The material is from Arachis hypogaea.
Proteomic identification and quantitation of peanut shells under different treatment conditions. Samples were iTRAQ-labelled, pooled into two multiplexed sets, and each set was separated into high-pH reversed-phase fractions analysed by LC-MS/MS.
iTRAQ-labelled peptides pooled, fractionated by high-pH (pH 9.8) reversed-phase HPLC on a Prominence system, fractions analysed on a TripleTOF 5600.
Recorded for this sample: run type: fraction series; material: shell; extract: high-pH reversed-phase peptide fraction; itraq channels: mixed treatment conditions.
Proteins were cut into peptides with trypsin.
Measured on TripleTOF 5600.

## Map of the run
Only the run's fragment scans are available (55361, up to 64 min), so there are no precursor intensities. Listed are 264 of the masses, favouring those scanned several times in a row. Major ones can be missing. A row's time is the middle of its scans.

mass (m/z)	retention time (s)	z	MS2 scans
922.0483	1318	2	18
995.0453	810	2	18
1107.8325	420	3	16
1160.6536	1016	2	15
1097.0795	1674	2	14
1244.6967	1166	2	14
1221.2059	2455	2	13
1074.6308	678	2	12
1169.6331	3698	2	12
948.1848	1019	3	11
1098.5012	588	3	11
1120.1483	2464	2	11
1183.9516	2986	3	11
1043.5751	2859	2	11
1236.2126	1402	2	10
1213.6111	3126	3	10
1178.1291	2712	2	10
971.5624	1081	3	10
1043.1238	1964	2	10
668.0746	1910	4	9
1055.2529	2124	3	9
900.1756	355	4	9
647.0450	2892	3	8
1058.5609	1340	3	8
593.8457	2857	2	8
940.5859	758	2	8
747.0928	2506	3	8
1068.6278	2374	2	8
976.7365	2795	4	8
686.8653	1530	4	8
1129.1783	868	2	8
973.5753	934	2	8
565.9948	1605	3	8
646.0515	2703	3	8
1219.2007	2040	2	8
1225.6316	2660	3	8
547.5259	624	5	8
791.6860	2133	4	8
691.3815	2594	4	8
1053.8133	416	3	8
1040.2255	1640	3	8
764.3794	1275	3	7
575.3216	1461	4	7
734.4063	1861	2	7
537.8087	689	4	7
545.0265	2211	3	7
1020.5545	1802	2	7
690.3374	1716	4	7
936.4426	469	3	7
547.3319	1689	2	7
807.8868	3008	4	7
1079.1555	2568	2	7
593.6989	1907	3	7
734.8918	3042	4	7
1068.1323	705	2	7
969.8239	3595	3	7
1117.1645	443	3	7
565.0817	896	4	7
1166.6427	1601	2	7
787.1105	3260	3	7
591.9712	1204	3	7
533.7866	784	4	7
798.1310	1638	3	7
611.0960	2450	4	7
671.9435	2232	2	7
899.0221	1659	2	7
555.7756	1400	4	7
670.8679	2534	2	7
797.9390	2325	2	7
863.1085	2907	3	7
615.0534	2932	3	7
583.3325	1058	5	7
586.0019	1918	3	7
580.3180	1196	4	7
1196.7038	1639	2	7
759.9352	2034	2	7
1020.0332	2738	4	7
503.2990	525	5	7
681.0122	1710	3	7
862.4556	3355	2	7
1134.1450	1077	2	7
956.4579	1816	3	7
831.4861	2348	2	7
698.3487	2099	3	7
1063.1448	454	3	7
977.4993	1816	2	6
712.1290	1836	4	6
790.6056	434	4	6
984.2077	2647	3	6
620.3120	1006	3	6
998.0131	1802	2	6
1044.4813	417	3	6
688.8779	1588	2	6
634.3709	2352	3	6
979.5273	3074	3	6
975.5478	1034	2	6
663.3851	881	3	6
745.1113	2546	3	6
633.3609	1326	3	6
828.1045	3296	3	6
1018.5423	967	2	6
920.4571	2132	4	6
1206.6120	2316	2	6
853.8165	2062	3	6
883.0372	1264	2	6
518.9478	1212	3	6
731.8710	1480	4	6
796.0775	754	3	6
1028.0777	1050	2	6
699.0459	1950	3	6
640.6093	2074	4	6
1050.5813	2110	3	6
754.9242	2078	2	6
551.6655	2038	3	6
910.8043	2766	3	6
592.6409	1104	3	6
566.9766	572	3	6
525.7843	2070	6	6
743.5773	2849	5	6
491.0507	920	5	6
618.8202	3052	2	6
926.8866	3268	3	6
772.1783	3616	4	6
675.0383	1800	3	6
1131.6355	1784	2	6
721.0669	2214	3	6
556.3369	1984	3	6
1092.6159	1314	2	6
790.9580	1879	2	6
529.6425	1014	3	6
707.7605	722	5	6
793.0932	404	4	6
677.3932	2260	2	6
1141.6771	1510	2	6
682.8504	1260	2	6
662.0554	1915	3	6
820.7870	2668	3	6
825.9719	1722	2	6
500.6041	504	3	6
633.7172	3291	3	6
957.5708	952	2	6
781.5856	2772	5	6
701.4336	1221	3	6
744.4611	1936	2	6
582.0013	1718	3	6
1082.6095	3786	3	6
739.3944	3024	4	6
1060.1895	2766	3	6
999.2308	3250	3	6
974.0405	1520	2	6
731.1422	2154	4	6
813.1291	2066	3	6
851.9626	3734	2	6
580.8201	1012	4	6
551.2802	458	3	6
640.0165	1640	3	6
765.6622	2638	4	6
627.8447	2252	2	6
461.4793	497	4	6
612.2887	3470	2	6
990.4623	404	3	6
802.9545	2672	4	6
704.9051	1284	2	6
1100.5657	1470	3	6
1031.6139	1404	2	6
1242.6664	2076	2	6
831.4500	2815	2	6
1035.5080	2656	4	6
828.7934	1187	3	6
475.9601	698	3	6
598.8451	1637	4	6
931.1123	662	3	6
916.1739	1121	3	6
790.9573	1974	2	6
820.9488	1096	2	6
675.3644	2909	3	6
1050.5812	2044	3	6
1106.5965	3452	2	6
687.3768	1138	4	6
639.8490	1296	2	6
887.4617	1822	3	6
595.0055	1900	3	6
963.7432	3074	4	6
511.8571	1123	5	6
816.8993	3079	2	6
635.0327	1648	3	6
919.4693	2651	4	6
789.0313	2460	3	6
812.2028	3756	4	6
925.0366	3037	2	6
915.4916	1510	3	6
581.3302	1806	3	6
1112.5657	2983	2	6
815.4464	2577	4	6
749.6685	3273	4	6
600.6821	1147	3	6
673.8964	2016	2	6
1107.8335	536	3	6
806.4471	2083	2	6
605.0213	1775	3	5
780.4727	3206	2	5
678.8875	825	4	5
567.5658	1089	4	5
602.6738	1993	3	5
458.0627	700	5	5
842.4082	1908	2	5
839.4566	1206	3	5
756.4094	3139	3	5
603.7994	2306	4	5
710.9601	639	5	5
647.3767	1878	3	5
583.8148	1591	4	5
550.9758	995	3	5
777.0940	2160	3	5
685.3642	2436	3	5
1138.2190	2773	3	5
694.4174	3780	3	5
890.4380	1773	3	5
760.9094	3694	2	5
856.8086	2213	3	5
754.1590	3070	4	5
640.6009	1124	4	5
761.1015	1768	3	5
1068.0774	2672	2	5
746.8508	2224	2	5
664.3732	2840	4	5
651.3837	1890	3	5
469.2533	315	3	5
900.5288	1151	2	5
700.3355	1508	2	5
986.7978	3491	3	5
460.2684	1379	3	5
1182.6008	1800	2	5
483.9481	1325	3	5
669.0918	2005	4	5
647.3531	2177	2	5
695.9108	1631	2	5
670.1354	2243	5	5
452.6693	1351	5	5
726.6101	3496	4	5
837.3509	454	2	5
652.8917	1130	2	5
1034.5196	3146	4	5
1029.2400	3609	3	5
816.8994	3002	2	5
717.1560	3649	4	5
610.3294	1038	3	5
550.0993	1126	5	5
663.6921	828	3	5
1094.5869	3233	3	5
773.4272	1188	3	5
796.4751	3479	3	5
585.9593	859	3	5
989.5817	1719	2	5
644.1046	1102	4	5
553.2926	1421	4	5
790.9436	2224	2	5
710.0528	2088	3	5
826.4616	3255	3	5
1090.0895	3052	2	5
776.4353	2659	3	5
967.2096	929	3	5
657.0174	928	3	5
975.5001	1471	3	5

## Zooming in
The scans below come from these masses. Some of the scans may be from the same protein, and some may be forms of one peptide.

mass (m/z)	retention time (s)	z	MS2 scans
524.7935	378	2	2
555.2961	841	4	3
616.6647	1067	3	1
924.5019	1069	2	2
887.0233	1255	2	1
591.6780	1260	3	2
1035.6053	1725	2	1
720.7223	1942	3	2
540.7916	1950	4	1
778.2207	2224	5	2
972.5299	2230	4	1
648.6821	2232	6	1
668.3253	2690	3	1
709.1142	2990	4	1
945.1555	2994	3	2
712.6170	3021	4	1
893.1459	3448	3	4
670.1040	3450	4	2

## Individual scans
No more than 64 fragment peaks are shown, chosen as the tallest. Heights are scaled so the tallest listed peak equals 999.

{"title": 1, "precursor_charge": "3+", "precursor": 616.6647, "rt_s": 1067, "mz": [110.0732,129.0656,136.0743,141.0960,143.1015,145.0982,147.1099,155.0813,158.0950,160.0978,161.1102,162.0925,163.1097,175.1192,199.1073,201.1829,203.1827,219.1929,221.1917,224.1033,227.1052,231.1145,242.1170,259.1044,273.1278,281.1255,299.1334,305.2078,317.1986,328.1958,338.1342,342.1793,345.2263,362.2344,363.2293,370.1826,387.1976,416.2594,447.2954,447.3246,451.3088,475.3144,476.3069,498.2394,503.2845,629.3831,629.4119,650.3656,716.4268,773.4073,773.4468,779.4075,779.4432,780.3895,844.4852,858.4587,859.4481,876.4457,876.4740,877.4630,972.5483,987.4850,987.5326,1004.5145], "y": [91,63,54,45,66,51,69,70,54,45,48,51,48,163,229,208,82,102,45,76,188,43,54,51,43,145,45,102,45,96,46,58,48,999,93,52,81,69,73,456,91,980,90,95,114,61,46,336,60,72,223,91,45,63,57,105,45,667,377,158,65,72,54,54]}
Peak assignments: 175.1192 is y1+ +R, 345.2263 is y3+ +GI, 416.2594 is y4+ +A, 503.2845 is y5+ +S, 650.3656 is y6+ +F, 779.4075 is y7+ +E, 876.4457 is y8+ +P, 1004.5145 is y9+ +Q, 362.2344 is b1+ +[+304.2054]-G, 475.3144 is b2+ +I, 629.3831 is b4+ +PG, 716.4268 is b5+ +S, 773.4468 is b6+ +G, 844.4852 is b7+ +A, 972.5483 is b8+ +Q, 158.0950 is y1-NH3+, 328.1958 is y3-NH3+, 858.4587 is y8-H2O+, 987.4850 is y9-NH3+, 447.3246 is a2+, 129.0656 is int(GA), 155.0813 is int(PG), 199.1073 is int(PE-CO), 227.1052 is int(PE), 299.1334 is int(PGSG)
Interpretation: [+304.2054]-GIPGSGAQPEFSAGIR
Assignment confidence: very strong
Competing matches: none found
Protein: AT-hook motif nuclear-localized protein (Ahy_B04g071995, A0A444ZM48)

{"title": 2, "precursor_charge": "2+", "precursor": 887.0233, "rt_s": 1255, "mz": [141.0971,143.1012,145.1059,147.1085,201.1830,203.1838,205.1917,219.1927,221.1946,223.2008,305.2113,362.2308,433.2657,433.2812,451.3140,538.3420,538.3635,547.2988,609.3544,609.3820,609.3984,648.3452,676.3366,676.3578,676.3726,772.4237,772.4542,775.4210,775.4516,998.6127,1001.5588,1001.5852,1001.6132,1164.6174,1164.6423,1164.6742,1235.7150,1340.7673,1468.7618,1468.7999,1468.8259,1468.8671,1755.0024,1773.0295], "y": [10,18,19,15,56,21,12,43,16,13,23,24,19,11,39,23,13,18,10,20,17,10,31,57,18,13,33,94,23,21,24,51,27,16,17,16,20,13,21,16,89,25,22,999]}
Peak assignments: 451.3140 is y1+ +K[+304.2054], 538.3420 is y2+ +S, 609.3820 is y3+ +A, 772.4542 is y4+ +Y, 998.6127 is y6+ +LL, 1340.7673 is y9+ +NEV, 362.2308 is b1+ +[+304.2054]-G, 433.2657 is b2+ +A, 547.2988 is b3+ +N, 676.3578 is b4+ +E, 775.4210 is b5+ +V, 1001.5852 is b7+ +LL, 1164.6423 is b8+ +Y, 1235.7150 is b9+ +A, 1773.0295 is parent+, 305.2113 is intact tag
Interpretation: [+304.2054]-GANEVLLYASK[+304.2054]
Assignment confidence: very strong
Competing matches: none found
Protein: Serine aminopeptidase S33 domain-containing protein (Ahy_B01g054973, A0A445AUM7)

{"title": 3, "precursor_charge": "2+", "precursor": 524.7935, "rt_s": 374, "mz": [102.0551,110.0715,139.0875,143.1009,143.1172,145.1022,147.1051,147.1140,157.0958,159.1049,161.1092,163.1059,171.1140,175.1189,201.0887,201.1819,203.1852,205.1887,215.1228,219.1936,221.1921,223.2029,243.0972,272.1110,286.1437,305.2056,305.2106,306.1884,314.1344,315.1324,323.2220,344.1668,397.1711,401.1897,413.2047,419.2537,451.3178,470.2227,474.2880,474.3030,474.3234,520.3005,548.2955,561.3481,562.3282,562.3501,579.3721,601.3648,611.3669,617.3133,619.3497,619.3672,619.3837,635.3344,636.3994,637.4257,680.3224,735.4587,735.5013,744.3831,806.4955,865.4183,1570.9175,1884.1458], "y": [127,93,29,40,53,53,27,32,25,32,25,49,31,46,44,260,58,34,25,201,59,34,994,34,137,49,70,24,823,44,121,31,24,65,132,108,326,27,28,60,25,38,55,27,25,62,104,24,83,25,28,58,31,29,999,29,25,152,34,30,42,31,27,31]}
Peak assignments: 451.3178 is y1+ +K[+304.2054], 579.3721 is y2+ +Q, 636.3994 is y3+ +G, 735.4587 is y4+ +V, 806.4955 is y5+ +A, 243.0972 is b2+ +[+42.0106]-AE, 314.1344 is b3+ +A, 413.2047 is b4+ +V, 470.2227 is b5+ +G, 562.3501 is y2-NH3+, 619.3672 is y3-NH3+, 286.1437 is a3+, 143.1172 is int(AV-CO), 157.0958 is int(VG), 171.1140 is int(AV), 201.0887 is int(EA), 102.0551 is imm(E), 305.2106 is intact tag
Interpretation: [+42.0106]-AEAVGQK[+304.2054]
Assignment confidence: very strong
Competing matches: none found
Protein: Serine aminopeptidase S33 domain-containing protein (Ahy_B01g054973, A0A445AUM7)

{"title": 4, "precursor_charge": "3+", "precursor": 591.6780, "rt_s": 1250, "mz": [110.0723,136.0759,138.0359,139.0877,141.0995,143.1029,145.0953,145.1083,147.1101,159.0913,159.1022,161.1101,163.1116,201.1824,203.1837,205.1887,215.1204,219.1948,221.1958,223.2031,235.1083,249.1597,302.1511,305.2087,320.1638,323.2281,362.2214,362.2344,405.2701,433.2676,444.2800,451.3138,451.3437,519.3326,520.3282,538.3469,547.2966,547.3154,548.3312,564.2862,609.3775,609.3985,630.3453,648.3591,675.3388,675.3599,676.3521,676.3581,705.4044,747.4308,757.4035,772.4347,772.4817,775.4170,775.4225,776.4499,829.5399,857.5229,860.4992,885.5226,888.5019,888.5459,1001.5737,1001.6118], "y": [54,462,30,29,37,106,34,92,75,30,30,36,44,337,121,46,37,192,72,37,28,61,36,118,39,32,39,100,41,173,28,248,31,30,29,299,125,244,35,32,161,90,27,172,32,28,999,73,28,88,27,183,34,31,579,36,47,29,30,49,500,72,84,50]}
The same neutral mass as scan 2, at another charge and at about the same time. Shared peaks include scan 2's b1+, b2+, b4+, b5+, y1+, y2+ and y3+.
Peak assignments: 451.3138 is y1+ +K[+304.2054], 538.3469 is y2+ +S, 609.3775 is y3+ +A, 772.4347 is y4+ +Y, 885.5226 is y5+ +L, 362.2344 is b1+ +[+304.2054]-G, 433.2676 is b2+ +A, 547.3154 is b3+ +N, 676.3581 is b4+ +E, 775.4225 is b5+ +V, 888.5019 is b6+ +L, 1001.6118 is b7+ +L, 520.3282 is y2-H2O+, 757.4035 is b5-H2O+, 405.2701 is a2+, 648.3591 is a4+, 747.4308 is a5+, 235.1083 is int(YA), 136.0759 is imm(Y), 305.2087 is intact tag
Interpretation: [+304.2054]-GANEVLLYASK[+304.2054]
Assignment confidence: very strong
Competing matches: none found
Protein: Serine aminopeptidase S33 domain-containing protein (Ahy_B01g054973, A0A445AUM7)

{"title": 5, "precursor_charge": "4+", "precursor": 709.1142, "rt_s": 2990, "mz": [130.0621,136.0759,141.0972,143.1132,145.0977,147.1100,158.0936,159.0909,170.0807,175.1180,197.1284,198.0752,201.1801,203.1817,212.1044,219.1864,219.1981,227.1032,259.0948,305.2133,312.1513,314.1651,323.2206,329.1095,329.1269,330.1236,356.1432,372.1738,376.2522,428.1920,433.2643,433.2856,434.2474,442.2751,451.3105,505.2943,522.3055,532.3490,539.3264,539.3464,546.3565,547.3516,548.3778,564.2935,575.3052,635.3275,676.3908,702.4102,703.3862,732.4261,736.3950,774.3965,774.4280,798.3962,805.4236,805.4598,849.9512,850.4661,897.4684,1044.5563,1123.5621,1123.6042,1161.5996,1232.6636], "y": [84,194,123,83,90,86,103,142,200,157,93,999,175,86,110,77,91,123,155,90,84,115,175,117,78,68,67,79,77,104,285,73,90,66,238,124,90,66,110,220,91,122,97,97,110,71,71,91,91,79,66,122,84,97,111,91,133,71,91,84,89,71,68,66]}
Peak assignments: 175.1180 is y1+ +R, 575.3052 is y5+, 703.3862 is y6+ +Q, 774.3965 is y7+ +A, 433.2643 is b1+ +[+304.2054]-Q, 546.3565 is b2+ +I, 732.4261 is b3+ +W, 1123.5621 is b6+ +EFD, 158.0936 is y1-NH3+, 564.2935 is y10-H2O++, 798.3962 is y15-H2O++, 159.0909 is imm(W)
Interpretation: [+304.2054]-QIWEFDPNLGSPEELAQIEASR
Assignment confidence: strong
Competing matches: none found
Protein: a variant or close relative of Terpene cyclase/mutase family member (Ahy_B10g102393, A0A444X1S1)

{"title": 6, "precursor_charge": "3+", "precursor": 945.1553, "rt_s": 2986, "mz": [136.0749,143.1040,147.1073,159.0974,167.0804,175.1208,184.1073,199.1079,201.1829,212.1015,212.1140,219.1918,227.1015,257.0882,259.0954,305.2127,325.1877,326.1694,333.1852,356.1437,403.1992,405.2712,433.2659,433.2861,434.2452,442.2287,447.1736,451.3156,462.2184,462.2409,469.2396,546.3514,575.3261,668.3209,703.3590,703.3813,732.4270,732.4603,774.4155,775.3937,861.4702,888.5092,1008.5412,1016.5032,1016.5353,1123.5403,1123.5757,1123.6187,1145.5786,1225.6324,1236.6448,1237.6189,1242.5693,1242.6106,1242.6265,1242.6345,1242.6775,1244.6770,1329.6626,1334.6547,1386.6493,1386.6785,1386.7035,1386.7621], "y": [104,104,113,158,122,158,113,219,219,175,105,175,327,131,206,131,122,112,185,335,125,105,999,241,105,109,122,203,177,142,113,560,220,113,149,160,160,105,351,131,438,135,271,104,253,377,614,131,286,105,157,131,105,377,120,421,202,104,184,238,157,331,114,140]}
The same neutral mass as scan 5, at another charge and at about the same time. Recurring here: scan 5's b1+, b2+, b3+, b6+, y1+ and y6+.
Peak assignments: 175.1208 is y1+ +R, 333.1852 is y3+ +AS, 575.3261 is y5+ +IE, 703.3813 is y6+ +Q, 774.4155 is y7+ +A, 1016.5353 is y9+ +EL, 1145.5786 is y10+ +E, 1242.6345 is y11+ +P, 1329.6626 is y12+ +S, 1386.6785 is y13+ +G, 433.2659 is b1+ +[+304.2054]-Q, 546.3514 is b2+ +I, 732.4270 is b3+ +W, 861.4702 is b4+ +E, 1008.5412 is b5+ +F, 1123.5757 is b6+ +D, 1334.6547 is b8+ +PN, 405.2712 is a1+, 184.1073 is int(PN-CO), 199.1079 is int(PE-CO), 212.1015 is int(PN), 227.1015 is int(PE), 325.1877 is int(PNL), 356.1437 is int(PEE), 442.2287 is int(ELAQ), 469.2396 is int(PNLGS), 668.3209 is int(PEELAQ), 305.2127 is intact tag
Interpretation: [+304.2054]-QIWEFDPNLGSPEELAQIEASR
Assignment confidence: very strong
Competing matches: none found
Protein: a variant or close relative of Terpene cyclase/mutase family member (Ahy_B10g102393, A0A444X1S1)

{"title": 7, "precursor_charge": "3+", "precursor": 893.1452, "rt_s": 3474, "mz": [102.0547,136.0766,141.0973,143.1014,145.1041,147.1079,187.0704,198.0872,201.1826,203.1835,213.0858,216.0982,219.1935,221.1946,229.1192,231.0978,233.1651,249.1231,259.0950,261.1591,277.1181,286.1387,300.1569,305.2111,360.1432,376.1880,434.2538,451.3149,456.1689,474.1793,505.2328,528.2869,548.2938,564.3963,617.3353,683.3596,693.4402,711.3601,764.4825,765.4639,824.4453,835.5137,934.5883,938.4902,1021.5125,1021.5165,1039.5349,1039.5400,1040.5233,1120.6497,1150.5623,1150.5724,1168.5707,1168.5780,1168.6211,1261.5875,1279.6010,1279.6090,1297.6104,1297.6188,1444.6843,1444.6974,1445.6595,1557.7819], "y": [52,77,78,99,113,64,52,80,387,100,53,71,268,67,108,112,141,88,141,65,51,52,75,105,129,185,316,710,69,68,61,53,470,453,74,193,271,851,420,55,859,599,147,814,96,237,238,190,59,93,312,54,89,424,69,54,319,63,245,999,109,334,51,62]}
Peak assignments: 451.3149 is y1+ +K[+304.2054], 564.3963 is y2+ +L, 693.4402 is y3+ +E, 764.4825 is y4+ +A, 835.5137 is y5+ +A, 934.5883 is y6+ +V, 1120.6497 is y8+ +DA, 434.2538 is b1+ +[+304.2054]-E, 548.2938 is b2+ +N, 711.3601 is b3+ +Y, 824.4453 is b4+ +L, 938.4902 is b5+ +N, 1039.5349 is b6+ +T, 1168.5780 is b7+ +E, 1297.6188 is b8+ +E, 1444.6843 is b9+ +F, 1557.7819 is b10+ +I, 1021.5165 is b6-H2O+, 1150.5724 is b7-H2O+, 1279.6090 is b8-H2O+, 683.3596 is a3+, 187.0704 is int(DA), 198.0872 is int(NT-H2O), 213.0858 is int(TE-H2O), 216.0982 is int(NT), 229.1192 is int(ID), 231.0978 is int(TE), 233.1651 is int(FI-CO), 249.1231 is int(EF-CO), 261.1591 is int(FI), 277.1181 is int(EF), 286.1387 is int(DAV), 300.1569 is int(IDA), 376.1880 is int(FID), 474.1793 is int(NTEE), 102.0547 is imm(E), 136.0766 is imm(Y), 305.2111 is intact tag
Interpretation: [+304.2054]-ENYLNTEEFIDAVAAELK[+304.2054]
Assignment confidence: very strong
Competing matches: none found
Protein: Isocitrate dehydrogenase [NADP] (Ahy_A07g032256, A0A444YCA5)

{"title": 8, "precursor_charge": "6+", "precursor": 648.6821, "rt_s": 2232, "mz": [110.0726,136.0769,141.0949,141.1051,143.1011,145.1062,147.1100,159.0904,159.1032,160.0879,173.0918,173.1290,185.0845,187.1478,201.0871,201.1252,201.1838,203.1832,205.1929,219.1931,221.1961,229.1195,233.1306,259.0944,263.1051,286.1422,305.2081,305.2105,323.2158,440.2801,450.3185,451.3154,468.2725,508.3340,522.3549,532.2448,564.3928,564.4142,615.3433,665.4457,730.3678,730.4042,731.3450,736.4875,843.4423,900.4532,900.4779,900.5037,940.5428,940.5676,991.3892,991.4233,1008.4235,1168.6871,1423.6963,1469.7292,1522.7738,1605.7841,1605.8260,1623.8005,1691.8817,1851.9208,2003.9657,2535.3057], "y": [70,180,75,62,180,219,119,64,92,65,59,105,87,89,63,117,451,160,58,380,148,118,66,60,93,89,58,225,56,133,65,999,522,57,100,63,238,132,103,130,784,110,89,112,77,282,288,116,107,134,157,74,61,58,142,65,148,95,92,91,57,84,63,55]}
Peak assignments: 451.3154 is y1+ +K[+304.2054], 564.3928 is y2+ +L, 665.4457 is y3+ +T, 736.4875 is y4+ +A, 468.2725 is b1+ +[+304.2054]-Y, 615.3433 is b2+ +F, 730.3678 is b3+ +D, 843.4423 is b4+ +L, 900.4779 is b5+ +G, 2003.9657 is b14+, 2535.3057 is b16+ +K[+304.2054]V, 440.2801 is a1+, 532.2448 is int(PYRD), 136.0769 is imm(Y), 305.2105 is intact tag
Interpretation: [+304.2054]-YFDLGLPYRDQTDDK[+304.2054]VTVESAEATLK[+304.2054]
Assignment confidence: strong
Competing matches: none found
Protein: Isocitrate dehydrogenase [NADP] (Ahy_A07g032256, A0A444YCA5)

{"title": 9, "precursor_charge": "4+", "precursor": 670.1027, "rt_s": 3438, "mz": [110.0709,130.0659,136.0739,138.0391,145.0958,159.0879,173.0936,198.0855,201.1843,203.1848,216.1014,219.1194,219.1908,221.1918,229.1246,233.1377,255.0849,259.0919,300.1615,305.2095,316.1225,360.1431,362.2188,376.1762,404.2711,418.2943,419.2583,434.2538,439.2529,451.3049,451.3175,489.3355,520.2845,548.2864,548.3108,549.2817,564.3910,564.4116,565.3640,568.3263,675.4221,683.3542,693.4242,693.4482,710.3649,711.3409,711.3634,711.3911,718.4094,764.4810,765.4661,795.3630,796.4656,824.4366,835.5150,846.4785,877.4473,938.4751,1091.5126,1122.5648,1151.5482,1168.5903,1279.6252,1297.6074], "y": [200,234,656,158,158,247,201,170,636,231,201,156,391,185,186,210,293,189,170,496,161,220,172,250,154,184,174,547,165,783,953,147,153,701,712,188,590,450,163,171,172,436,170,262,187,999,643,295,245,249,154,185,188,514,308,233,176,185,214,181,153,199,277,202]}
Same neutral mass as scan 7, at another charge. Recurring here: scan 7's b4+, b5+, b7+, b8+, y1+, y3+, y4+ and y5+.
Peak assignments: 451.3175 is y1+ +K[+304.2054], 564.4116 is y2+ +L, 693.4482 is y3+ +E, 764.4810 is y4+ +A, 835.5150 is y5+ +A, 434.2538 is b1+ +[+304.2054]-E, 711.3634 is b3+ +NY, 824.4366 is b4+ +L, 938.4751 is b5+ +N, 1168.5903 is b7+ +TE, 1297.6074 is b8+ +E, 675.4221 is y3-H2O+, 1151.5482 is b7-NH3+, 1279.6252 is b8-H2O+, 683.3542 is a3+, 136.0739 is imm(Y), 305.2095 is intact tag
Interpretation: [+304.2054]-ENYLNTEEFIDAVAAELK[+304.2054]
Assignment confidence: very strong
Competing matches: none found
Protein: Isocitrate dehydrogenase [NADP] (Ahy_A07g032256, A0A444YCA5)

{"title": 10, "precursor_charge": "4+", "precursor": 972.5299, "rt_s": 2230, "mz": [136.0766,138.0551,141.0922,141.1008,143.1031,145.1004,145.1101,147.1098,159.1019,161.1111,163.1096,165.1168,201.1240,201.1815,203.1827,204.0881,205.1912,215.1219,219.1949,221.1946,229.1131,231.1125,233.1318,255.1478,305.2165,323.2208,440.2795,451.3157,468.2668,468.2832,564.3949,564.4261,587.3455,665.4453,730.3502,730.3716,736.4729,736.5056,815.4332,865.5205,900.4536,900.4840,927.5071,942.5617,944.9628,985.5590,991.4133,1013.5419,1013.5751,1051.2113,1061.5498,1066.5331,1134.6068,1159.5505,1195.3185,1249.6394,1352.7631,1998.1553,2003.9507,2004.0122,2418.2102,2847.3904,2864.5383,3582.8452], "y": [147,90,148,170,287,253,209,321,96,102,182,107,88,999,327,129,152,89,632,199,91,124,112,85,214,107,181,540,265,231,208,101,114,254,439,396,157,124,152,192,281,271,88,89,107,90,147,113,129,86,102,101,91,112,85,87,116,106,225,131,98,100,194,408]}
The same neutral mass as scan 8, at another charge and at about the same time. Recurring here: that scan's b1+, b3+, b5+, b14+, y1+, y2+, y3+ and y4+.
Peak assignments: 451.3157 is y1+ +K[+304.2054], 564.3949 is y2+ +L, 665.4453 is y3+ +T, 736.4729 is y4+ +A, 865.5205 is y5+ +E, 1352.7631 is y10+, 942.5617 is y12++ +K[+304.2054]V, 468.2832 is b1+ +[+304.2054]-Y, 730.3716 is b3+ +FD, 900.4840 is b5+ +LG, 1013.5751 is b6+ +L, 944.9628 is b13++, 2003.9507 is b14+ +D, 2864.5383 is b19+, 1051.2113 is b22+++ +SAE, 1134.6068 is y8-H2O+, 2418.2102 is b15-H2O+, 440.2795 is a1+, 587.3455 is a2+, 985.5590 is a6+, 136.0766 is imm(Y)
Interpretation: [+304.2054]-YFDLGLPYRDQTDDK[+304.2054]VTVESAEATLK[+304.2054]
Assignment confidence: very strong
Competing matches: none found
Protein: Isocitrate dehydrogenase [NADP] (Ahy_A07g032256, A0A444YCA5)

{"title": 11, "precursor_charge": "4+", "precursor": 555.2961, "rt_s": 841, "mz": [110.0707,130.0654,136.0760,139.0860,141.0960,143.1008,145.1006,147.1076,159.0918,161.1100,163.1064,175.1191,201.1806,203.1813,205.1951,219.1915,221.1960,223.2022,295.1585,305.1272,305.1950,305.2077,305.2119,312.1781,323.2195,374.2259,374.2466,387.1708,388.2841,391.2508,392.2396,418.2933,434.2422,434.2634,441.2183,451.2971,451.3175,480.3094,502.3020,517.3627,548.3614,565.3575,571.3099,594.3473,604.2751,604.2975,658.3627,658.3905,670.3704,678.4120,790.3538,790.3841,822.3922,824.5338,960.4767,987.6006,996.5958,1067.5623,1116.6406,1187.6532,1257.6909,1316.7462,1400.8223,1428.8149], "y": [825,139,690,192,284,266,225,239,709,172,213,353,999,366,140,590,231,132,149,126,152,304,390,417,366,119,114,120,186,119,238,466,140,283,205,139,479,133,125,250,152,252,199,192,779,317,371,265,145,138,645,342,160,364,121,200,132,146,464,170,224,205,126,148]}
Peak assignments: 175.1191 is y1+ +R, 312.1781 is y2+ +H, 441.2183 is y3+ +E, 604.2751 is y4+ +Y, 790.3538 is y5+ +W, 960.4767 is y7+ +GI, 392.2396 is b1+ +[+304.2054]-S, 824.5338 is b2+ +K[+304.2054], 987.6006 is b3+ +Y, 1116.6406 is b4+ +E, 594.3473 is b5++ +A, 658.3627 is b7++ +AG, 1428.8149 is b8+ +I, 387.1708 is y5-NH3++, 1400.8223 is a8+, 110.0707 is imm(H), 136.0760 is imm(Y), 159.0918 is imm(W), 305.2119 is intact tag
Interpretation: [+304.2054]-SK[+304.2054]YEAAGIWYEHR
Assignment confidence: very strong
Competing matches: none found
Protein: Isocitrate dehydrogenase [NADP] (Ahy_A07g032256, A0A444YCA5)

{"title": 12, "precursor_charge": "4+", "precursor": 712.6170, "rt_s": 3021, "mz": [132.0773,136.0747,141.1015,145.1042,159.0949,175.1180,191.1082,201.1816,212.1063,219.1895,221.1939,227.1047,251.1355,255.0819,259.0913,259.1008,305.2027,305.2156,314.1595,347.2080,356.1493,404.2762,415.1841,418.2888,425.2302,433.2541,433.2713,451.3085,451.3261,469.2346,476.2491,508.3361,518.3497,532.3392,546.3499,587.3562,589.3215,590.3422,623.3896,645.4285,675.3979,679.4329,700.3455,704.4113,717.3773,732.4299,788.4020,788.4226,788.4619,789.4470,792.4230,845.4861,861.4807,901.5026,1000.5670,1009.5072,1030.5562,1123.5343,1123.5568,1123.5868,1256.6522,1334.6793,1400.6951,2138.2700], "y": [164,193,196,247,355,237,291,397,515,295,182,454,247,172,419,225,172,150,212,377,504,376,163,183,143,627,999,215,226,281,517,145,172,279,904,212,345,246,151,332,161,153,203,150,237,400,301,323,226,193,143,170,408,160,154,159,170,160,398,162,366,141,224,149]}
Peak assignments: 175.1180 is y1+ +R, 347.2080 is y3+ +AT, 476.2491 is y4+ +E, 589.3215 is y5+ +I, 717.3773 is y6+ +Q, 788.4226 is y7+ +A, 901.5026 is y8+ +L, 1030.5562 is y9+ +E, 1256.6522 is y11+ +PE, 1400.6951 is y13+ +GS, 433.2713 is b1+ +[+304.2054]-Q, 546.3499 is b2+ +I, 732.4299 is b3+ +W, 861.4807 is b4+ +E, 1123.5868 is b6+ +FD, 1334.6793 is b8+ +PN
Interpretation: [+304.2054]-QIWEFDPNLGSPEELAQIEATR
Assignment confidence: very strong
Competing matches: none found
Protein: Terpene cyclase/mutase family member (Ahy_B10g102393, A0A444X1S1)

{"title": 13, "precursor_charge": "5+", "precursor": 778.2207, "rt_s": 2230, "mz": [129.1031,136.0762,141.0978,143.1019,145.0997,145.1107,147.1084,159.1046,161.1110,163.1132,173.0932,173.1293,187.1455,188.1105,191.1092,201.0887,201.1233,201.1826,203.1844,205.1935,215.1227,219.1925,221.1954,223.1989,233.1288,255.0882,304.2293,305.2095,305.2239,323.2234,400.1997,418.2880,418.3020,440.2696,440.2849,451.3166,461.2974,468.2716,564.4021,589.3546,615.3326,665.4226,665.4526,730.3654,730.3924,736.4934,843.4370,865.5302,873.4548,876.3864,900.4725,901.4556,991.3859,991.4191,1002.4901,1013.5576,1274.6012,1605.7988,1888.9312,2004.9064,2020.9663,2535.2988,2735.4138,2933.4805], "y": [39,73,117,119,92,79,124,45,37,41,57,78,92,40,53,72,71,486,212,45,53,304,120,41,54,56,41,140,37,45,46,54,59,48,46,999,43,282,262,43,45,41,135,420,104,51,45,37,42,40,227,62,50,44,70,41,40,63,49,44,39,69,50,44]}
The same neutral mass as scan 8, in a different charge state and at about the same time. The peaks in common include that scan's b2+, b3+, b5+, b16+, y1+, y2+, y3+ and y4+.
Peak assignments: 451.3166 is y1+ +K[+304.2054], 564.4021 is y2+ +L, 665.4526 is y3+ +T, 736.4934 is y4+ +A, 865.5302 is y5+ +E, 468.2716 is b1+ +[+304.2054]-Y, 615.3326 is b2+ +F, 730.3654 is b3+ +D, 900.4725 is b5+ +LG, 1013.5576 is b6+ +L, 1888.9312 is b13+, 1002.4901 is b14++ +D, 2535.2988 is b16+ +K[+304.2054]V, 2735.4138 is b18+ +TV, 2933.4805 is b20-H2O+, 440.2849 is a1+, 173.0932 is int(AT), 173.1293 is int(VT-CO), 201.1233 is int(VT), 136.0762 is imm(Y), 305.2095 is intact tag
Interpretation: [+304.2054]-YFDLGLPYRDQTDDK[+304.2054]VTVESAEATLK[+304.2054]
Assignment confidence: very strong
Competing matches: none found
Protein: Isocitrate dehydrogenase [NADP] (Ahy_A07g032256, A0A444YCA5)

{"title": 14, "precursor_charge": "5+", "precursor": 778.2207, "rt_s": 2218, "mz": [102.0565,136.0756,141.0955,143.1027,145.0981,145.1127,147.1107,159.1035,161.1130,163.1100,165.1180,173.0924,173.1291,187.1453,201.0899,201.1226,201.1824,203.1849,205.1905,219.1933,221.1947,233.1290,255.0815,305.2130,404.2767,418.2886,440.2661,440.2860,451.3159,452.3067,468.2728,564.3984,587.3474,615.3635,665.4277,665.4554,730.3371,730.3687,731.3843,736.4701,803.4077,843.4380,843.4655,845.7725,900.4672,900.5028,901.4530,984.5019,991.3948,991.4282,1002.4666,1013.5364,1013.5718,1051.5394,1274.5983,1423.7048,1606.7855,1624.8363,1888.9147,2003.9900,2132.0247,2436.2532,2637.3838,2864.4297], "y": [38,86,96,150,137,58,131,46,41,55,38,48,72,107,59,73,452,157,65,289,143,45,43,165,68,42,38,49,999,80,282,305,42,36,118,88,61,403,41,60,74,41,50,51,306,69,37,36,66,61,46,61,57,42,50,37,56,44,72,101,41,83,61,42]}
The same precursor as scan 13 and at about the same time. Recurring here: that scan's b1+, b3+, b5+, b6+, b13+, y1+, y2+ and y3+.
Peak assignments: 451.3159 is y1+ +K[+304.2054], 564.3984 is y2+ +L, 665.4554 is y3+ +T, 736.4701 is y4+ +A, 468.2728 is b1+ +[+304.2054]-Y, 730.3687 is b3+ +FD, 843.4655 is b4+ +L, 900.4672 is b5+ +G, 1013.5718 is b6+ +L, 1888.9147 is b13+, 2003.9900 is b14+ +D, 1002.4666 is b14++, 2436.2532 is b15+ +K[+304.2054], 845.7725 is b16+++ +V, 2864.4297 is b19+ +TVE, 984.5019 is b20+++ +S, 440.2860 is a1+, 587.3474 is a2+, 145.0981 is int(AT-CO), 173.0924 is int(AT), 173.1291 is int(VT-CO), 201.1226 is int(VT), 136.0756 is imm(Y), 305.2130 is intact tag
Interpretation: [+304.2054]-YFDLGLPYRDQTDDK[+304.2054]VTVESAEATLK[+304.2054]
Assignment confidence: very strong
Competing matches: none found
Protein: Isocitrate dehydrogenase [NADP] (Ahy_A07g032256, A0A444YCA5)

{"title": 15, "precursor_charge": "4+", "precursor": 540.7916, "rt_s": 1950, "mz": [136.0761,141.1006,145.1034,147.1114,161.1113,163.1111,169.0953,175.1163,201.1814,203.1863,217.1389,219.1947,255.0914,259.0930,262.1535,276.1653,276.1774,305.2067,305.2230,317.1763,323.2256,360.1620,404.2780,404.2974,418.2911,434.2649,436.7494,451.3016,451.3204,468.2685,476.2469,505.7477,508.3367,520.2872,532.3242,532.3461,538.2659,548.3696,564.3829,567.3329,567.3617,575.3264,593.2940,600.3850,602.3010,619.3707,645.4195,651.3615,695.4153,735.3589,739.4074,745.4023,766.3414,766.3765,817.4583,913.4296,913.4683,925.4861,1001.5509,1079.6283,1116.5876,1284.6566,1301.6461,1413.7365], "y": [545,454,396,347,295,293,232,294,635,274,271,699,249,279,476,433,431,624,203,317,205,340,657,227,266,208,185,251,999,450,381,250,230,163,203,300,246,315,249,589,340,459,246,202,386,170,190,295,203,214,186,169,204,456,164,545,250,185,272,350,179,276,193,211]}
Peak assignments: 175.1163 is y1+ +R, 262.1535 is y2+ +S, 476.2469 is y4+ +VD, 468.2685 is b1+ +[+304.2054]-Y, 436.7494 is b5++, 1001.5509 is b6+ +E, 602.3010 is b8++ +DS, 593.2940 is b8-H2O++, 1284.6566 is b9-H2O+, 136.0761 is imm(Y)
Interpretation: [+304.2054]-YVPHAEDSVLGIVVDSR
Assignment confidence: strong
Competing matches: none found
Protein: Ribosomal RNA-processing protein 40 (Ahy_A02g008297, A0A445EEW0)

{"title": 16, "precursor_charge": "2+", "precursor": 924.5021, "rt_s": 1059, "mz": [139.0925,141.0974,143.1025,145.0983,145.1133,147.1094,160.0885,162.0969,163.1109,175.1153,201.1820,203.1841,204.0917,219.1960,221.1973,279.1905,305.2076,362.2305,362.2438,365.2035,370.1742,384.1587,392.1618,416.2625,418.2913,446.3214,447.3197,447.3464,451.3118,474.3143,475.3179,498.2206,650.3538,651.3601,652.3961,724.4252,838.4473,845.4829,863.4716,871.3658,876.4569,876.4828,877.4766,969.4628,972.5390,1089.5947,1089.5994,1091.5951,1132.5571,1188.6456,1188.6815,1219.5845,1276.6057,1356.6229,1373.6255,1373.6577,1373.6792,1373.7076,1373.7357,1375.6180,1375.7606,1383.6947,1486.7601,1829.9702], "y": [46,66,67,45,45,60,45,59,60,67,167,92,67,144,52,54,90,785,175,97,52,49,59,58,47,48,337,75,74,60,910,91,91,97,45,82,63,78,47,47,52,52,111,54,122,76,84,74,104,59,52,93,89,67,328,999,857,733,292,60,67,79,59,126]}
The same neutral mass as scan 1, in a different charge state and at about the same time. The peaks in common include that scan's b1+, b2+, b8+, y4+, y6+ and y8+.
Peak assignments: 416.2625 is y4+, 650.3538 is y6+ +FS, 876.4569 is y8+ +PE, 1132.5571 is y11+ +GAQ, 1219.5845 is y12+ +S, 1276.6057 is y13+ +G, 1373.6792 is y14+ +P, 1486.7601 is y15+ +I, 362.2305 is b1+ +[+304.2054]-G, 475.3179 is b2+ +I, 972.5390 is b8+, 447.3197 is a2+
Interpretation: [+304.2054]-GIPGSGAQPEFSAGIR
Assignment confidence: very strong
Competing matches: none found
Protein: AT-hook motif nuclear-localized protein (Ahy_B04g071995, A0A444ZM48)

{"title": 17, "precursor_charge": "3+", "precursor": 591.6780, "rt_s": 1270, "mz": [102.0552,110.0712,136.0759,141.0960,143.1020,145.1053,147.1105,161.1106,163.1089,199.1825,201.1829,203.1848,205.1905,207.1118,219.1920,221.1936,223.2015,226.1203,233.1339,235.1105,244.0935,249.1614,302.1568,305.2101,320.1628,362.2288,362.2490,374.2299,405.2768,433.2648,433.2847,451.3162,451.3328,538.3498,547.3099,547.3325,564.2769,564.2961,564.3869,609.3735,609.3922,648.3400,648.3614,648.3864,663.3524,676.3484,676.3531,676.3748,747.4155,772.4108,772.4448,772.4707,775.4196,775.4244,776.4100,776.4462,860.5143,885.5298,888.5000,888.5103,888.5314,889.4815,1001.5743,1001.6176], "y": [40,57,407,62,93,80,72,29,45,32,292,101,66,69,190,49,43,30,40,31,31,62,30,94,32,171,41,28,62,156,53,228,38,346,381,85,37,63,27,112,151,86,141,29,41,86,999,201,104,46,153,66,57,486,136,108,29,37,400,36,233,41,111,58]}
The same precursor as scan 4 and at about the same time. Shared peaks include scan 4's b4+, b5+, b6+, y1+, y2+, y3+, y4+ and y5+.
Peak assignments: 451.3162 is y1+ +K[+304.2054], 538.3498 is y2+ +S, 609.3922 is y3+ +A, 772.4448 is y4+ +Y, 885.5298 is y5+ +L, 362.2288 is b1+ +[+304.2054]-G, 433.2648 is b2+ +A, 547.3099 is b3+ +N, 676.3531 is b4+ +E, 775.4244 is b5+ +V, 888.5103 is b6+ +L, 1001.5743 is b7+ +L, 405.2768 is a2+, 648.3614 is a4+, 860.5143 is a6+, 244.0935 is int(NE), 102.0552 is imm(E), 136.0759 is imm(Y), 305.2101 is intact tag
Interpretation: [+304.2054]-GANEVLLYASK[+304.2054]
Assignment confidence: very strong
Competing matches: none found
Protein: Serine aminopeptidase S33 domain-containing protein (Ahy_B01g054973, A0A445AUM7)

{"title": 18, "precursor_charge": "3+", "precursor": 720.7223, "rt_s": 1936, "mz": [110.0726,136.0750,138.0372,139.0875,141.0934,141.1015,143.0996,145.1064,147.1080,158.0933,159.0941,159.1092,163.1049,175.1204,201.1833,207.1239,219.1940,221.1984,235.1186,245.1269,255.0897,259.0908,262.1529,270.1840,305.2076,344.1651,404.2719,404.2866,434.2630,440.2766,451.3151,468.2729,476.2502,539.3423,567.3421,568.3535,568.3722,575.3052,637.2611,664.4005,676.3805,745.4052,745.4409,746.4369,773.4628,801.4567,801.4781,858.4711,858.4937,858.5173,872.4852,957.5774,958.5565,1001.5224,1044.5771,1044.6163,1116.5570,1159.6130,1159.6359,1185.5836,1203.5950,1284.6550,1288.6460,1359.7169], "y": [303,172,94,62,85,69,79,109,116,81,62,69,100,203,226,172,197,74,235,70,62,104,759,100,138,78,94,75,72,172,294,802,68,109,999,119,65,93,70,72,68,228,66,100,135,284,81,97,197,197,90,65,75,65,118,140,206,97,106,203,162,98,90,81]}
The same neutral mass as scan 15, at another charge and at about the same time. The peaks in common include that scan's b1+, y1+, y2+ and y4+.
Peak assignments: 175.1204 is y1+ +R, 262.1529 is y2+ +S, 476.2502 is y4+ +VD, 575.3052 is y5+ +V, 858.4937 is y8+ +LGI, 957.5774 is y9+ +V, 1044.6163 is y10+ +S, 1159.6359 is y11+ +D, 1359.7169 is y13+ +AE, 468.2729 is b1+ +[+304.2054]-Y, 567.3421 is b2+ +V, 664.4005 is b3+ +P, 801.4567 is b4+ +H, 872.4852 is b5+ +A, 1001.5224 is b6+ +E, 1116.5570 is b7+ +D, 1203.5950 is b8+ +S, 158.0933 is y1-NH3+, 245.1269 is y2-NH3+, 1185.5836 is b8-H2O+, 1284.6550 is b9-H2O+, 440.2766 is a1+, 539.3423 is a2+, 773.4628 is a4+, 207.1239 is int(PH-CO), 235.1186 is int(PH), 270.1840 is int(VLG), 637.2611 is int(PHAEDS), 110.0726 is imm(H), 136.0750 is imm(Y)
Interpretation: [+304.2054]-YVPHAEDSVLGIVVDSR
Assignment confidence: very strong
Competing matches: none found
Protein: Ribosomal RNA-processing protein 40 (Ahy_A02g008297, A0A445EEW0)

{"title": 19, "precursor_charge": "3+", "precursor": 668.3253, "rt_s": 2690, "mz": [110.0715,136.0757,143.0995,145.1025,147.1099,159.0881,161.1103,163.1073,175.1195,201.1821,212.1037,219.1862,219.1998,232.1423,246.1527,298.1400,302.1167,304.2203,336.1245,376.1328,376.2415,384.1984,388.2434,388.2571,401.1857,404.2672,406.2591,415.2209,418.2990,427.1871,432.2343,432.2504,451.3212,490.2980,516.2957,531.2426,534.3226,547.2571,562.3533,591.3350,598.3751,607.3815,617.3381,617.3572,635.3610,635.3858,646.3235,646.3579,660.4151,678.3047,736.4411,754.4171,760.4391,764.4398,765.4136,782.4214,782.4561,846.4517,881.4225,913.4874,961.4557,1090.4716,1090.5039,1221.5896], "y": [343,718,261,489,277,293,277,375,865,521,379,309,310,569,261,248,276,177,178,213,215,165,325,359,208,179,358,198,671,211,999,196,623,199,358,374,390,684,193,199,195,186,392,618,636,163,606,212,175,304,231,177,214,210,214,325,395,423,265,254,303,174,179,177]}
Peak assignments: 175.1195 is y1+ +R, 246.1527 is y2+ +A, 432.2343 is y3+ +W, 547.2571 is y4+ +D, 646.3235 is y5+ +V, 846.4517 is y7+ +SL, 961.4557 is y8+ +D, 1090.5039 is y9+ +E, 406.2591 is b1+ +[+304.2054]-T, 534.3226 is b2+ +Q, 635.3610 is b3+ +T, 782.4214 is b4+ +F, 913.4874 is b5+ +M, 415.2209 is y7-NH3++, 516.2957 is b2-H2O+, 617.3572 is b3-H2O+, 765.4136 is b4-NH3+, 607.3815 is a3+, 159.0881 is imm(W)
Interpretation: [+304.2054]-TQTFMEDSLVDWAR
Assignment confidence: very strong
Competing matches: none found
Protein: non-specific serine/threonine protein kinase (Ahy_A05g023165, A0A445D2P2)

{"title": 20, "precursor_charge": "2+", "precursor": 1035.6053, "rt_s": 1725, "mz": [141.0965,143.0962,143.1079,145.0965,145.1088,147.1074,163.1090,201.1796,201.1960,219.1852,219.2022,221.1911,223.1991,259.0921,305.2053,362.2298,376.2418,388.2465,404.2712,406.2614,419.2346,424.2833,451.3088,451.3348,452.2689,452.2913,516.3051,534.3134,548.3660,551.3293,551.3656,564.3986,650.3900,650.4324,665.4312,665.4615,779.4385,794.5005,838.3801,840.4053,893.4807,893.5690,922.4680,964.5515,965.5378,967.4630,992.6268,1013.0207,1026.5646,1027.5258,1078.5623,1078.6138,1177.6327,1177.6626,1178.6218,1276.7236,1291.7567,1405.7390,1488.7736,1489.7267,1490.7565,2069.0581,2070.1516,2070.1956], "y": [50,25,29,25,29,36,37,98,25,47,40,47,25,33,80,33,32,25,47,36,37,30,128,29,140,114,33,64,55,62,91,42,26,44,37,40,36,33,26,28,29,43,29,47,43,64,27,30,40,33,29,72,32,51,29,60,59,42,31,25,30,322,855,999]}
Peak assignments: 564.3986 is y2+ +IK[+304.2054], 665.4615 is y3+ +T, 794.5005 is y4+ +E, 893.5690 is y5+ +V, 992.6268 is y6+ +V, 1291.7567 is y9+ +NAN, 964.5515 is b6+, 1078.5623 is b7+ +N, 1177.6626 is b8+ +V, 1276.7236 is b9+ +V, 1405.7390 is b10+ +E, 1488.7736 is b11-H2O+, 424.2833 is a1+
Interpretation: [+304.2054]-FVVENANVVETIK[+304.2054]
Assignment confidence: strong
Competing matches: none found
Protein: Chalcone-flavonone isomerase family protein (Chi, G3LT02)

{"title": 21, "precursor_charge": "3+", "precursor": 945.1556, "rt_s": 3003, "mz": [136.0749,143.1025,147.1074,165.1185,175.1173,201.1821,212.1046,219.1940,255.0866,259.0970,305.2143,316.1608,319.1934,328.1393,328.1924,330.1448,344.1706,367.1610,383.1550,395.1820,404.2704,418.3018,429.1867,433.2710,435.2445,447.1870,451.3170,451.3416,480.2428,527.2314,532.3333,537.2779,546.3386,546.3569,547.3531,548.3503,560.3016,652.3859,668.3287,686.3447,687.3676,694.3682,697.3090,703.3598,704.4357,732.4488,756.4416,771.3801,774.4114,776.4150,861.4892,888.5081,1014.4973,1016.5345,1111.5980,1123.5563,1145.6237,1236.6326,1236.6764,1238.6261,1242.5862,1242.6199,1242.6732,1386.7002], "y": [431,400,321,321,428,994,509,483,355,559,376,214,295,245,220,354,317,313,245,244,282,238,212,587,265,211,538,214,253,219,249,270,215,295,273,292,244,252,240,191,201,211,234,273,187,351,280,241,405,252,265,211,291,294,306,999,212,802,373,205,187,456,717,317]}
Same precursor as scan 6 and at about the same time. Shared peaks include scan 6's b2+, b4+, b6+, y1+, y7+, y9+, y11+ and y13+.
Peak assignments: 175.1173 is y1+ +R, 703.3598 is y6+, 774.4114 is y7+ +A, 1016.5345 is y9+ +EL, 1242.6199 is y11+ +PE, 1386.7002 is y13+ +GS, 433.2710 is b1+ +[+304.2054]-Q, 546.3569 is b2+ +I, 732.4488 is b3+ +W, 861.4892 is b4+ +E, 1123.5563 is b6+ +FD, 316.1608 is y3-NH3+, 686.3447 is y6-NH3+, 435.2445 is y8-H2O++, 704.4357 is a3+, 668.3287 is int(PEELAQ), 305.2143 is intact tag
Interpretation: [+304.2054]-QIWEFDPNLGSPEELAQIEASR
Assignment confidence: very strong
Competing matches: none found
Protein: a variant or close relative of Terpene cyclase/mutase family member (Ahy_B10g102393, A0A444X1S1)

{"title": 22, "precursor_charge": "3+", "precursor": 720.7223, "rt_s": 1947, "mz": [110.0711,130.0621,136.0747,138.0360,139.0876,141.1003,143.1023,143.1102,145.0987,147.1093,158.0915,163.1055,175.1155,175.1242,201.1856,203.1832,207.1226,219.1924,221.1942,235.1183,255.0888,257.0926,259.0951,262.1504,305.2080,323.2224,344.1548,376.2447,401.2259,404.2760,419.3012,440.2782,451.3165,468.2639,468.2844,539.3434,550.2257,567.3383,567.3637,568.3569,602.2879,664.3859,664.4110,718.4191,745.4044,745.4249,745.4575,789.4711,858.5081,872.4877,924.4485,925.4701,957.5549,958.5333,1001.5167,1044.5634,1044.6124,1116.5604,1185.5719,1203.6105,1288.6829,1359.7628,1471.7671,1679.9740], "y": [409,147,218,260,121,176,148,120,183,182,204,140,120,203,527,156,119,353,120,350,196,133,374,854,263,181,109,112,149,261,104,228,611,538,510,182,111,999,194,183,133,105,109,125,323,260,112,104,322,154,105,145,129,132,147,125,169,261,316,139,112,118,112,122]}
Same precursor as scan 18 and at about the same time. Shared peaks include that scan's b5+, b6+, b7+, b8+, y1+, y2+, y8+ and y10+.
Peak assignments: 175.1155 is y1+ +R, 262.1504 is y2+ +S, 745.4249 is y7+, 858.5081 is y8+ +L, 957.5549 is y9+ +V, 1044.6124 is y10+ +S, 1288.6829 is y12+ +ED, 468.2844 is b1+ +[+304.2054]-Y, 567.3383 is b2+ +V, 664.3859 is b3+ +P, 401.2259 is b4++ +H, 872.4877 is b5+ +A, 1001.5167 is b6+ +E, 1116.5604 is b7+ +D, 1203.6105 is b8+ +S, 158.0915 is y1-NH3+, 1185.5719 is b8-H2O+, 440.2782 is a1+, 539.3434 is a2+, 207.1226 is int(PH-CO), 235.1183 is int(PH), 550.2257 is int(PHAED), 110.0711 is imm(H), 136.0747 is imm(Y)
Interpretation: [+304.2054]-YVPHAEDSVLGIVVDSR
Assignment confidence: very strong
Competing matches: none found
Protein: Ribosomal RNA-processing protein 40 (Ahy_A02g008297, A0A445EEW0)

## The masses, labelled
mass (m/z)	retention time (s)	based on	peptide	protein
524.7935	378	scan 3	[+42.0106]-AEAVGQK[+304.2054]	Serine aminopeptidase S33 domain-containing protein (A0A445AUM7)
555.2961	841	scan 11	[+304.2054]-SK[+304.2054]YEAAGIWYEHR	Isocitrate dehydrogenase [NADP] (A0A444YCA5)
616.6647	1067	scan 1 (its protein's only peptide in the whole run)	[+304.2054]-GIPGSGAQPEFSAGIR	AT-hook motif nuclear-localized protein (A0A444ZM48) (rests on one peptide)
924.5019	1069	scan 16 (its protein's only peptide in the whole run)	[+304.2054]-GIPGSGAQPEFSAGIR	AT-hook motif nuclear-localized protein (A0A444ZM48) (rests on one peptide)
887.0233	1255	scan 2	[+304.2054]-GANEVLLYASK[+304.2054]	Serine aminopeptidase S33 domain-containing protein (A0A445AUM7)
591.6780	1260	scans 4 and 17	[+304.2054]-GANEVLLYASK[+304.2054]	Serine aminopeptidase S33 domain-containing protein (A0A445AUM7)
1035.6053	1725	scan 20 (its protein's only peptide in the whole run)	[+304.2054]-FVVENANVVETIK[+304.2054]	Chi (rests on one peptide)
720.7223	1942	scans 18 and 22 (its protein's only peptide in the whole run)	[+304.2054]-YVPHAEDSVLGIVVDSR	Ribosomal RNA-processing protein 40 (A0A445EEW0) (rests on one peptide)
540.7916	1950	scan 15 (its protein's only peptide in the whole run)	[+304.2054]-YVPHAEDSVLGIVVDSR	Ribosomal RNA-processing protein 40 (A0A445EEW0) (rests on one peptide)
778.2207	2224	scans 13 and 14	[+304.2054]-YFDLGLPYRDQTDDK[+304.2054]VTVESAEATLK[+304.2054]	Isocitrate dehydrogenase [NADP] (A0A444YCA5)
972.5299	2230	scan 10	[+304.2054]-YFDLGLPYRDQTDDK[+304.2054]VTVESAEATLK[+304.2054]	Isocitrate dehydrogenase [NADP] (A0A444YCA5)
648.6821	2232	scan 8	[+304.2054]-YFDLGLPYRDQTDDK[+304.2054]VTVESAEATLK[+304.2054]	Isocitrate dehydrogenase [NADP] (A0A444YCA5)
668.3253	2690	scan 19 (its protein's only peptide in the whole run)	[+304.2054]-TQTFMEDSLVDWAR	non-specific serine/threonine protein kinase (A0A445D2P2) (rests on one peptide)
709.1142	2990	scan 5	[+304.2054]-QIWEFDPNLGSPEELAQIEASR	a variant or close relative of Terpene cyclase/mutase family member (A0A444X1S1)
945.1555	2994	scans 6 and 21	[+304.2054]-QIWEFDPNLGSPEELAQIEASR	a variant or close relative of Terpene cyclase/mutase family member (A0A444X1S1)
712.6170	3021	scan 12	[+304.2054]-QIWEFDPNLGSPEELAQIEATR	Terpene cyclase/mutase family member (A0A444X1S1)
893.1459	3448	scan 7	[+304.2054]-ENYLNTEEFIDAVAAELK[+304.2054]	Isocitrate dehydrogenase [NADP] (A0A444YCA5)
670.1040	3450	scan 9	[+304.2054]-ENYLNTEEFIDAVAAELK[+304.2054]	Isocitrate dehydrogenase [NADP] (A0A444YCA5)

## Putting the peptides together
- Scans 2, 3, 4 and 17: 2 peptides of Serine aminopeptidase S33 domain-containing protein (Ahy_B01g054973, A0A445AUM7). These scans cover residues 2-8 and 112-122 of its 260 residues.
- Scans 5, 6, 12 and 21: 2 peptides of Terpene cyclase/mutase family member (Ahy_B10g102393, A0A444X1S1) or of its close relatives.
- Scans 7, 8, 9, 10, 11, 13 and 14: 3 peptides of Isocitrate dehydrogenase [NADP] (Ahy_A07g032256, A0A444YCA5). These scans cover residues 43-68, 238-250 and 389-406 of its 411 residues.